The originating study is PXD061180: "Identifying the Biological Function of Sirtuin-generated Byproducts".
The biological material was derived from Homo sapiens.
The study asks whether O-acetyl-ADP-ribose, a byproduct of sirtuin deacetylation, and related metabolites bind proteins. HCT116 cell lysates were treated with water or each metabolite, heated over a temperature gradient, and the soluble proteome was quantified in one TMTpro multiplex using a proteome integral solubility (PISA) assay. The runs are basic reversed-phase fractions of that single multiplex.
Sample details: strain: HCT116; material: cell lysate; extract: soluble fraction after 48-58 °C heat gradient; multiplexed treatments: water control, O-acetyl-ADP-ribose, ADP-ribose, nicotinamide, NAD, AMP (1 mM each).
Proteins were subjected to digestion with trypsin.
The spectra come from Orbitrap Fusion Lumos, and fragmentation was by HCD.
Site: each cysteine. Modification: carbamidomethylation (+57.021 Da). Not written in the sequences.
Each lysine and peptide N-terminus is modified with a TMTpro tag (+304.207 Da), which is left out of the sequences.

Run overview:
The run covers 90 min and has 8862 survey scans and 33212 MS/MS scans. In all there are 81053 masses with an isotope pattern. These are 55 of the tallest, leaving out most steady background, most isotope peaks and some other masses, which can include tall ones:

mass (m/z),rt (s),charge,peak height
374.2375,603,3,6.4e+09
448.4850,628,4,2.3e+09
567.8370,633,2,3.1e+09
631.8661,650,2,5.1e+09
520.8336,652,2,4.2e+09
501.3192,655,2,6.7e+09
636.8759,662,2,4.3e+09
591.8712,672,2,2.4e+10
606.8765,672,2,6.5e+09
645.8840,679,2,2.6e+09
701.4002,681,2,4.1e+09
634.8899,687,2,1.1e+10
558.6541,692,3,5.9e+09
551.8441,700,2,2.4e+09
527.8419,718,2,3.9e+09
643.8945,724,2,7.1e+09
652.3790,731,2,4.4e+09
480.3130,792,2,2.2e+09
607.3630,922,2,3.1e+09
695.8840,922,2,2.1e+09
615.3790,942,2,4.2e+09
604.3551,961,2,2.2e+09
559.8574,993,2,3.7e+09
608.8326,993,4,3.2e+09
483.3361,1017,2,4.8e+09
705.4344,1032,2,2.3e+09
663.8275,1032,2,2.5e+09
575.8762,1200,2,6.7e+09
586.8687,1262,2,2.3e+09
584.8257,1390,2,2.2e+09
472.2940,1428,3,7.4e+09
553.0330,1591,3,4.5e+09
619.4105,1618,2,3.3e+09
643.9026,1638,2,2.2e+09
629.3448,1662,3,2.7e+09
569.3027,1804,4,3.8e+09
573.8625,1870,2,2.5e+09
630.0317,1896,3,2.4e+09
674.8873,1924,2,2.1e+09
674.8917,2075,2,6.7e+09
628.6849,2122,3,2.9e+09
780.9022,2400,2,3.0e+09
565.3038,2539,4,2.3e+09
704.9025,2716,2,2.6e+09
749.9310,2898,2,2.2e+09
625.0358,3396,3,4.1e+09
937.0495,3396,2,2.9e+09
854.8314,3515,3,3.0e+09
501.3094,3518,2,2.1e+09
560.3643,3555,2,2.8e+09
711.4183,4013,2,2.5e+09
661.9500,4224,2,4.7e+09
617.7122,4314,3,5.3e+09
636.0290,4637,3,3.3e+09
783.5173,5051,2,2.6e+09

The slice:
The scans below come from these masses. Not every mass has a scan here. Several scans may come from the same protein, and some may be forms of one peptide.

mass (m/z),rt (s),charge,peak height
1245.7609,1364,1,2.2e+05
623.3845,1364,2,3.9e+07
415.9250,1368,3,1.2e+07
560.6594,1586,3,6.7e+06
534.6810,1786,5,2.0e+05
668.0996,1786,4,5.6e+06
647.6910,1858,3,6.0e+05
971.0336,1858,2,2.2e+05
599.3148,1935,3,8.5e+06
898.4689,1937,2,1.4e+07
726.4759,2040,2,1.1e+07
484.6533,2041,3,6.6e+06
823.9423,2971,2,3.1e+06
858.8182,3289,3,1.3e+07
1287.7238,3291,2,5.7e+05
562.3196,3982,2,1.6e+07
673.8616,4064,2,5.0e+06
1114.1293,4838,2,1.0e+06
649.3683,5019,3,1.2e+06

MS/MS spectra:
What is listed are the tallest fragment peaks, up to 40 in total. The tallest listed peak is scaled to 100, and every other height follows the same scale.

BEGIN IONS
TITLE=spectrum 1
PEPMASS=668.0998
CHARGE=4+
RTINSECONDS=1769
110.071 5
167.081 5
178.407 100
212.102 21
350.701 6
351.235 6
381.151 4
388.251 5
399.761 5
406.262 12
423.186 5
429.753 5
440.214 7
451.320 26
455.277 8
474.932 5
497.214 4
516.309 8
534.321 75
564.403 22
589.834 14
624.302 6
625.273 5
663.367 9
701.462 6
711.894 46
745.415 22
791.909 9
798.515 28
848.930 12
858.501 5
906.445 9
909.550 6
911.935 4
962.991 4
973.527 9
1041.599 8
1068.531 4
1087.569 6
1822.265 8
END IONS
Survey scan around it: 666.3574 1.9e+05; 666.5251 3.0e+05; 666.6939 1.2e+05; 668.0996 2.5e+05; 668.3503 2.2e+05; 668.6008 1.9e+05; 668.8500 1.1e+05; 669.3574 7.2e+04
Sequence: TQPNLDNCPFHDQPHLK
Confidence: 99%
Fragment matches:
| m/z | ion |
|---|---|
| 451.320 | y1 |
| 564.403 | y2 |
| 701.462 | y3 |
| 351.235 | y3^2+ |
| 798.515 | y4 |
| 399.761 | y4^2+ |
| 1041.599 | y6 |
| 589.834 | y7^2+ |
| 663.367 | y8^2+ |
| 711.894 | y9^2+ |
| 474.932 | y9^3+ |
| 791.909 | y10^2+ |
| 848.930 | y11^2+ |
| 906.445 | y12^2+ |
| 962.991 | y13^2+ |
| 1068.531 | y15^2+ |
| 406.262 | b1 |
| 534.321 | b2 |
| 745.415 | b4 |
| 858.501 | b5 |
| 973.527 | b6 |
| 1087.569 | b7 |
| 909.550 | y5-17 |
| 455.277 | y5-17^2+ |
| 516.309 | b2-18 |
| 212.102 | PN internal |
| 381.151 | HDQ internal |
| 440.214 | PNLD internal |
| 497.214 | PFHD internal |
| 625.273 | PFHDQ internal |
| 110.071 | H immonium |

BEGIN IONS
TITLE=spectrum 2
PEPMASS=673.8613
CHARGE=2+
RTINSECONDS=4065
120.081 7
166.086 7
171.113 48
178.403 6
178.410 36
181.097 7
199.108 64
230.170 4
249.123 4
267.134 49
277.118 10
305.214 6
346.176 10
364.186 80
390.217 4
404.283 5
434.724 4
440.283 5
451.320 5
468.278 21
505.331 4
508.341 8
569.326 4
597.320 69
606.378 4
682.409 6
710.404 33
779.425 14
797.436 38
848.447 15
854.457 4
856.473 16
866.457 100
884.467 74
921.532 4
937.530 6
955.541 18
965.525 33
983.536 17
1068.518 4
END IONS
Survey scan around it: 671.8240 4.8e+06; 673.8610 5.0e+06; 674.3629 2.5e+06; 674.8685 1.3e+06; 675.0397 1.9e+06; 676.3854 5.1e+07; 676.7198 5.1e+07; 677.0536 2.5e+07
Sequence: YEISSVPTF
Confidence: 99%
Fragment matches:
| m/z | ion |
|---|---|
| 166.086 | y1 |
| 267.134 | y2 |
| 364.186 | y3 |
| 468.278 | b1 |
| 597.320 | b2 |
| 710.404 | b3 |
| 797.436 | b4 |
| 884.467 | b5 |
| 983.536 | b6 |
| 249.123 | y2-18 |
| 346.176 | y3-18 |
| 779.425 | b4-18 |
| 866.457 | b5-18 |
| 965.525 | b6-18 |
| 440.283 | a1 |
| 569.326 | a2 |
| 682.409 | a3 |
| 856.473 | a5 |
| 955.541 | a6 |
| 171.113 | PT-28 internal |
| 181.097 | PT-18 internal |
| 199.108 | PT internal |
| 120.081 | F immonium |
| 305.214 | tag ion |

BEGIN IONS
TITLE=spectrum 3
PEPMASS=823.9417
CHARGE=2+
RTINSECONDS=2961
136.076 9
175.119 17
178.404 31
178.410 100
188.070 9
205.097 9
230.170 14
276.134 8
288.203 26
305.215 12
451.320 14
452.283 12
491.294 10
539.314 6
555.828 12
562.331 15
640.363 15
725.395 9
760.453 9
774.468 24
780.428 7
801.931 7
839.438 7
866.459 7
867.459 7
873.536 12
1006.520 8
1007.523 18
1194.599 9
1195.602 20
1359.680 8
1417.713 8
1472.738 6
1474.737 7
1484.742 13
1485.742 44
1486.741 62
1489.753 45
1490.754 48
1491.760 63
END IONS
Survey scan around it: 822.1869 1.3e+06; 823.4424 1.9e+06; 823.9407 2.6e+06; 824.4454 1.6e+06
Sequence: FSTPEYTVELR selected as M+1
Confidence: 99%
Fragment matches:
| m/z | ion |
|---|---|
| 175.119 | y1 |
| 288.203 | y2 |
| 780.428 | y6 |
| 1006.520 | y8 |
| 1194.599 | y10 |
| 452.283 | b1 |
| 539.314 | b2 |
| 640.363 | b3 |
| 866.459 | b5 |
| 136.076 | Y immonium |
| 305.215 | tag ion |
| 867.459 | b5 13C |
| 1007.523 | y8 13C |
| 1195.602 | y10 13C |

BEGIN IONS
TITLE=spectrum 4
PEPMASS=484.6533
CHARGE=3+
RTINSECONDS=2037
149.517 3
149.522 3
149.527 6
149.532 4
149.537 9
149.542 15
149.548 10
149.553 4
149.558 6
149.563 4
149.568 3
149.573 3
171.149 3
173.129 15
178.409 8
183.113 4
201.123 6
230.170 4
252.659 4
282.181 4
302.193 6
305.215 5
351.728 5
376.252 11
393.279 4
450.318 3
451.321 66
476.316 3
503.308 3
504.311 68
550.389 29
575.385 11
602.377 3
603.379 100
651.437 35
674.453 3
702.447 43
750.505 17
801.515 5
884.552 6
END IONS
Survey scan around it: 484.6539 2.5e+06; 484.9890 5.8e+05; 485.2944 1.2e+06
Sequence: AQVVVTVK
Confidence: 99%
Fragment matches:
| m/z | ion |
|---|---|
| 451.321 | y1 |
| 550.389 | y2 |
| 651.437 | y3 |
| 750.505 | y4 |
| 376.252 | b1 |
| 504.311 | b2 |
| 603.379 | b3 |
| 702.447 | b4 |
| 801.515 | b5 |
| 884.552 | b6-18 |
| 476.316 | a2 |
| 575.385 | a3 |
| 674.453 | a4 |
| 173.129 | VT-28 internal |
| 183.113 | VT-18 internal |
| 201.123 | VT internal |
| 305.215 | tag ion |

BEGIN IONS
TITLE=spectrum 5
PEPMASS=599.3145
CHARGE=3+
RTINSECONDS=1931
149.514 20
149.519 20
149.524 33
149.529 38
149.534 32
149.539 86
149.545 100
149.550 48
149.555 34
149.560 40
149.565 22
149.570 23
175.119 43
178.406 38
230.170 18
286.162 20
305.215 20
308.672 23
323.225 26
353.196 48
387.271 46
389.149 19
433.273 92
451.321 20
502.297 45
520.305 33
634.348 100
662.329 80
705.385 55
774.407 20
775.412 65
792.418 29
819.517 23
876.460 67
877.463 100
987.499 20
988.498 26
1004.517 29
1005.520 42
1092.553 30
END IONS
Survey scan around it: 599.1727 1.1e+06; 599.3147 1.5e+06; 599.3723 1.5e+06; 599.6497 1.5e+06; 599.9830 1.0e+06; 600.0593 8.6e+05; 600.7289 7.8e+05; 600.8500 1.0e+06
Sequence: QSNASQTLCDIVR
Confidence: 99%
Fragment matches:
| m/z | ion |
|---|---|
| 175.119 | y1 |
| 387.271 | y3 |
| 502.297 | y4 |
| 662.329 | y5 |
| 775.412 | y6 |
| 876.460 | y7 |
| 1004.517 | y8 |
| 433.273 | b1 |
| 520.305 | b2 |
| 634.348 | b3 |
| 705.385 | b4 |
| 792.418 | b5 |
| 987.499 | y8-17 |
| 774.407 | b5-18 |
| 389.149 | LCD internal |
| 305.215 | tag ion |

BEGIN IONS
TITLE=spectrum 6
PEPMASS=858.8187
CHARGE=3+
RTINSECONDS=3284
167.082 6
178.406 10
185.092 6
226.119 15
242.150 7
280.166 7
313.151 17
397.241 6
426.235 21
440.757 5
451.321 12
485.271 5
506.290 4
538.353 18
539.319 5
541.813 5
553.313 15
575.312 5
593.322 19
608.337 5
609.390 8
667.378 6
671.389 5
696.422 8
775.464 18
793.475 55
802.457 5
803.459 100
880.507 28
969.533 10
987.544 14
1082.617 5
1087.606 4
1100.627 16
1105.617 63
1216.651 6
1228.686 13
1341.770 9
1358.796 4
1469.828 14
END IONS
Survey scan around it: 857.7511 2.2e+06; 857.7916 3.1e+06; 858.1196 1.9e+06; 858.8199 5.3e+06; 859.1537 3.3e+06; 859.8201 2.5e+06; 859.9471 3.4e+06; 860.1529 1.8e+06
Sequence: SNSPLPSIQLQPQSPSASK
Confidence: 99%
Fragment matches:
| m/z | ion |
|---|---|
| 451.321 | y1 |
| 538.353 | y2 |
| 609.390 | y3 |
| 696.422 | y4 |
| 793.475 | y5 |
| 397.241 | y5^2+ |
| 880.507 | y6 |
| 440.757 | y6^2+ |
| 1105.617 | y8 |
| 553.313 | y8^2+ |
| 506.290 | b2 |
| 593.322 | b3 |
| 803.459 | b5 |
| 987.544 | b7 |
| 1100.627 | b8 |
| 1228.686 | b9 |
| 1341.770 | b10 |
| 1469.828 | b11 |
| 775.464 | y5-18 |
| 1087.606 | y8-18 |
| 1216.651 | y9-17 |
| 608.337 | y9-18^2+ |
| 575.312 | b3-18 |
| 969.533 | b7-18 |
| 1082.617 | b8-18 |
| 167.082 | SP-18 internal |
| 185.092 | SP internal |
| 226.119 | QP internal |
| 242.150 | IQ internal |
| 313.151 | PQS internal |
| 426.235 | PSIQ internal |
| 539.319 | PSIQL internal |
| 667.378 | PSIQLQ internal |

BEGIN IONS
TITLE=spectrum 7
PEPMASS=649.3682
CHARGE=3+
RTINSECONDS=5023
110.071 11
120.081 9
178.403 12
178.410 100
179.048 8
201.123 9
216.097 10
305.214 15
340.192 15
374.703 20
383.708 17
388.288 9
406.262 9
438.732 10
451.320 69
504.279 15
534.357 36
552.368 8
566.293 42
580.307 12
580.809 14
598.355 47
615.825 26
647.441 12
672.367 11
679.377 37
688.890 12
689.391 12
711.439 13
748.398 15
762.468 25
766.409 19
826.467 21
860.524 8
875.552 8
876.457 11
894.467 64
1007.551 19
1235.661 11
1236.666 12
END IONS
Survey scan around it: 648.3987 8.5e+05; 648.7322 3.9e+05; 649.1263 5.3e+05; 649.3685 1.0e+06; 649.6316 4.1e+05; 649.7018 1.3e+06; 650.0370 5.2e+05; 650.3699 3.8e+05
Sequence: TCLSQLLDIM(ox)K
Confidence: 99%
Fragment matches:
| m/z | ion |
|---|---|
| 451.320 | y1 |
| 598.355 | y2 |
| 711.439 | y3 |
| 826.467 | y4 |
| 406.262 | b1 |
| 566.293 | b2 |
| 679.377 | b3 |
| 766.409 | b4 |
| 894.467 | b5 |
| 1007.551 | b6 |
| 1235.661 | b8 |
| 534.357 | y2-64 |
| 647.441 | y3-64 |
| 762.468 | y4-64 |
| 875.552 | y5-64 |
| 748.398 | b4-18 |
| 876.457 | b5-18 |
| 201.123 | LS internal |
| 216.097 | SQ internal |
| 305.214 | tag ion |
| 1236.666 | b8 13C |

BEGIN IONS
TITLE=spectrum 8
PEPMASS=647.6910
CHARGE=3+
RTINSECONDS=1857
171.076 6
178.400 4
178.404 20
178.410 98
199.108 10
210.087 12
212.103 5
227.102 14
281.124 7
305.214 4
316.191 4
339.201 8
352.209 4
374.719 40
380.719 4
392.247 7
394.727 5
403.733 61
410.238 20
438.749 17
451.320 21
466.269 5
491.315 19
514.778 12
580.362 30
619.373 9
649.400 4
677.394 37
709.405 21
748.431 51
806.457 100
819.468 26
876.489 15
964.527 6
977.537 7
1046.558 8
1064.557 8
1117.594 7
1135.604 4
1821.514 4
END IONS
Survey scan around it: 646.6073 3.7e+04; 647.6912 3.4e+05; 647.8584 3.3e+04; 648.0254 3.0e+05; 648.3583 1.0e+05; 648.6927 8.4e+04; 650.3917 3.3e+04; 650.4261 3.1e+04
Sequence: SVWAAGTSAPEEK
Confidence: 99%
Fragment matches:
| m/z | ion |
|---|---|
| 451.320 | y1 |
| 580.362 | y2 |
| 709.405 | y3 |
| 806.457 | y4 |
| 403.733 | y4^2+ |
| 964.527 | y6 |
| 392.247 | b1 |
| 491.315 | b2 |
| 677.394 | b3 |
| 748.431 | b4 |
| 819.468 | b5 |
| 876.489 | b6 |
| 977.537 | b7 |
| 1135.604 | b9 |
| 394.727 | y4-18^2+ |
| 1046.558 | b8-18 |
| 1117.594 | b9-18 |
| 649.400 | a3 |
| 199.108 | PE-28 internal |
| 227.102 | PE internal |
| 305.214 | tag ion |

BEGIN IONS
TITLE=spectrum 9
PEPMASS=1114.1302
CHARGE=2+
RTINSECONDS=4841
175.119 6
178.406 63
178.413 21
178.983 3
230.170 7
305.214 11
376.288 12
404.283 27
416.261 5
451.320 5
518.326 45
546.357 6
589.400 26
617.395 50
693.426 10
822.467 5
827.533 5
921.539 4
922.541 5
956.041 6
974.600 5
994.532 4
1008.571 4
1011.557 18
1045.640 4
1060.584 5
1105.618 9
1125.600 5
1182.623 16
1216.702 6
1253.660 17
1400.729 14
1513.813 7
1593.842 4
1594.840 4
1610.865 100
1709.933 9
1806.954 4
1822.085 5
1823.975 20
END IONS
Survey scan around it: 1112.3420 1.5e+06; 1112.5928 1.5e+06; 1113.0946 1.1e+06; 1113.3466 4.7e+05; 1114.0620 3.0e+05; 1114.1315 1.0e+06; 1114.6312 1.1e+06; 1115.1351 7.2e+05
Sequence: VNVPLFAGNPQLQEQLR
Confidence: 99%
Fragment matches:
| m/z | ion |
|---|---|
| 175.119 | y1 |
| 416.261 | y3 |
| 1011.557 | y8 |
| 1125.600 | y9 |
| 1182.623 | y10 |
| 1253.660 | y11 |
| 1400.729 | y12 |
| 1513.813 | y13 |
| 1610.865 | y14 |
| 1709.933 | y15 |
| 1823.975 | y16 |
| 404.283 | b1 |
| 518.326 | b2 |
| 617.395 | b3 |
| 827.533 | b5 |
| 974.600 | b6 |
| 1045.640 | b7 |
| 1216.702 | b9 |
| 994.532 | y8-17 |
| 1593.842 | y14-17 |
| 1806.954 | y16-17 |
| 376.288 | a1 |
| 589.400 | a3 |
| 1105.618 | prec-17^2+ |
| 305.214 | tag ion |
| 1594.840 | y14-17 13C |

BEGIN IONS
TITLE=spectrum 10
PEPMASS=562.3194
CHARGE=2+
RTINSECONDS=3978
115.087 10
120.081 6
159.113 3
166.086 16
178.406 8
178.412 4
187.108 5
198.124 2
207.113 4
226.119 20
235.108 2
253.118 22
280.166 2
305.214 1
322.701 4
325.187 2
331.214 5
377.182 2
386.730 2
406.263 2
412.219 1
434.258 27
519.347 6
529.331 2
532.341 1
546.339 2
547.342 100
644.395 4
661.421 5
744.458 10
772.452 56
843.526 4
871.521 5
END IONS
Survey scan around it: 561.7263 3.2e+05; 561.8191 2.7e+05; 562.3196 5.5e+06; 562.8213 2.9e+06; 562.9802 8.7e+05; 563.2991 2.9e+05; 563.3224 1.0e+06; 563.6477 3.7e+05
Sequence: ELPQVSF
Confidence: 99%
Fragment matches:
| m/z | ion |
|---|---|
| 166.086 | y1 |
| 253.118 | y2 |
| 434.258 | b1 |
| 547.342 | b2 |
| 644.395 | b3 |
| 772.452 | b4 |
| 871.521 | b5 |
| 235.108 | y2-18 |
| 529.331 | b2-18 |
| 406.263 | a1 |
| 519.347 | a2 |
| 744.458 | a4 |
| 843.526 | a5 |
| 159.113 | VS-28 internal |
| 187.108 | VS internal |
| 198.124 | PQ-28 internal |
| 226.119 | PQ internal |
| 325.187 | PQV internal |
| 412.219 | PQVS internal |
| 120.081 | F immonium |
| 305.214 | tag ion |

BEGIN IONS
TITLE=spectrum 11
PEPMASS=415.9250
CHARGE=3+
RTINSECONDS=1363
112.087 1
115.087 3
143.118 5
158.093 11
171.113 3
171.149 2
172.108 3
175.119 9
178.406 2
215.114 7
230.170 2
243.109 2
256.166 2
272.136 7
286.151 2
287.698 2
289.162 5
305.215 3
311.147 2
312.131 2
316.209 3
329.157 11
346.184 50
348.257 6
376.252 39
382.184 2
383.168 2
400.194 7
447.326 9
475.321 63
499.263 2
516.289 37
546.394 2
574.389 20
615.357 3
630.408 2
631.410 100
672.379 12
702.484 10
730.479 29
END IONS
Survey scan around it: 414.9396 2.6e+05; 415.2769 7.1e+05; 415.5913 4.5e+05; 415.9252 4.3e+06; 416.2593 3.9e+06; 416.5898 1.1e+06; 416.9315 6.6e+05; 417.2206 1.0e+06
Sequence: AVVGVVAGGGR
Confidence: 99%
Fragment matches:
| m/z | ion |
|---|---|
| 175.119 | y1 |
| 289.162 | y3 |
| 346.184 | y4 |
| 516.289 | y6 |
| 615.357 | y7 |
| 672.379 | y8 |
| 376.252 | b1 |
| 475.321 | b2 |
| 574.389 | b3 |
| 631.410 | b4 |
| 730.479 | b5 |
| 158.093 | y1-17 |
| 215.114 | y2-17 |
| 272.136 | y3-17 |
| 329.157 | y4-17 |
| 400.194 | y5-17 |
| 499.263 | y6-17 |
| 348.257 | a1 |
| 447.326 | a2 |
| 546.394 | a3 |
| 702.484 | a5 |
| 143.118 | VA-28 internal |
| 171.113 | VA internal |
| 243.109 | AGGG internal |
| 256.166 | VVG internal |
| 112.087 | R-17 immonium |
| 305.215 | tag ion |

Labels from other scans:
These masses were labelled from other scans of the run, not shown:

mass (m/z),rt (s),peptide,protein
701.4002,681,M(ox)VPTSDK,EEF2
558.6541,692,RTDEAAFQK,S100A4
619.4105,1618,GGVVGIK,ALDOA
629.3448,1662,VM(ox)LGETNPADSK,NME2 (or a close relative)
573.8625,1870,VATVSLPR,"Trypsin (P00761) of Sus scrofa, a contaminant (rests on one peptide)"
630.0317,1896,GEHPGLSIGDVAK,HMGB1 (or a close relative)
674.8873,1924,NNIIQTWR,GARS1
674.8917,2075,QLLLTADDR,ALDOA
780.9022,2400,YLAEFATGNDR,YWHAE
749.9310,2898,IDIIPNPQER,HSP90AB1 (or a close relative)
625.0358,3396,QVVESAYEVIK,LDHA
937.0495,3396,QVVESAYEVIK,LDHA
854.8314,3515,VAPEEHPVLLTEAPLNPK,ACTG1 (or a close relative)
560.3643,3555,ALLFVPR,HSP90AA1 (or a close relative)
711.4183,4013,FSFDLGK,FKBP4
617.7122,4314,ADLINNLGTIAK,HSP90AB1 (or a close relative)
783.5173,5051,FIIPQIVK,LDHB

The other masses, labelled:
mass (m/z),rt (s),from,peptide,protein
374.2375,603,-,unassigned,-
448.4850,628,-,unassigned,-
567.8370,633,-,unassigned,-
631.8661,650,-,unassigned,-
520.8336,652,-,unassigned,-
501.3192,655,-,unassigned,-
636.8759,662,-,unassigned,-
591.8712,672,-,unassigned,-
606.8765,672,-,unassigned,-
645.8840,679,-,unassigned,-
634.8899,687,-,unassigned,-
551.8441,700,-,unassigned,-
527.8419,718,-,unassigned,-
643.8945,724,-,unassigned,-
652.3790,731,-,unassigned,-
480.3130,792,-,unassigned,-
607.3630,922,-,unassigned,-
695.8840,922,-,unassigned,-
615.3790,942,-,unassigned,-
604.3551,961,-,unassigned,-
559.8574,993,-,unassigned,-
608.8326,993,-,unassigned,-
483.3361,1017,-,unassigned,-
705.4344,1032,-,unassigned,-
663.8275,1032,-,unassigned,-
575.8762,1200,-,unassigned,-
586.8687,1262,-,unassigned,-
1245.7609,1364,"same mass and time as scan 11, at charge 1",AVVGVVAGGGR,RPL8
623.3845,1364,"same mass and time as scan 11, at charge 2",AVVGVVAGGGR,RPL8
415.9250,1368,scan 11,AVVGVVAGGGR,RPL8
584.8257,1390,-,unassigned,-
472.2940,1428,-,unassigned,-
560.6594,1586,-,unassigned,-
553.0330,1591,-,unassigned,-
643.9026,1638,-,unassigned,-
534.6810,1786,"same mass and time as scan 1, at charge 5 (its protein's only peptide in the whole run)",TQPNLDNCPFHDQPHLK,CST3 (rests on one peptide)
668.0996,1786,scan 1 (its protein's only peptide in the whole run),TQPNLDNCPFHDQPHLK,CST3 (rests on one peptide)
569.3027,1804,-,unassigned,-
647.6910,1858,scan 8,SVWAAGTSAPEEK,PPP6R2
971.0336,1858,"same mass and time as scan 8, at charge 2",SVWAAGTSAPEEK,PPP6R2
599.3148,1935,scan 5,QSNASQTLCDIVR,PPP6R2
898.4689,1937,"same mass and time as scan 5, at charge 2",QSNASQTLCDIVR,PPP6R2
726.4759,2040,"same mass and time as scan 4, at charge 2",AQVVVTVK,PCDH1
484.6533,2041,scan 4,AQVVVTVK,PCDH1
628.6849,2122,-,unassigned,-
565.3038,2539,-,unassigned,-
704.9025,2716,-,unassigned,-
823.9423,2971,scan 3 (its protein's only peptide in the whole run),FSTPEYTVELR selected as M+1,ARHGAP27 (rests on one peptide)
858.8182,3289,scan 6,SNSPLPSIQLQPQSPSASK,PCDH1
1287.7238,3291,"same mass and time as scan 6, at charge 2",SNSPLPSIQLQPQSPSASK,PCDH1
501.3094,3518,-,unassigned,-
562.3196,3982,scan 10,ELPQVSF,GLRX3
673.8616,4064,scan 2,YEISSVPTF,GLRX3
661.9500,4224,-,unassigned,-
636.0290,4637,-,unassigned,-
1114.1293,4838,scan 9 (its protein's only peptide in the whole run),VNVPLFAGNPQLQEQLR,UBQLN4 (rests on one peptide)
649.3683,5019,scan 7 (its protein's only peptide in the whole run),TCLSQLLDIM(ox)K,CCNH (rests on one peptide)

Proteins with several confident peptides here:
- Scans 2 and 10: 2 peptides of Glutaredoxin-3 (GLRX3, O76003). These scans cover residues 59-65 and 80-88 of its 335 residues.
- Scans 4 and 6: 2 peptides of Protocadherin-1 (PCDH1, Q08174). These scans cover residues 371-378 and 971-989 of its 1060 residues.
- Scans 5 and 8: 2 peptides of Serine/threonine-protein phosphatase 6 regulatory subunit 2 (PPP6R2, O75170). These scans cover residues 208-220 and 737-749 of its 966 residues.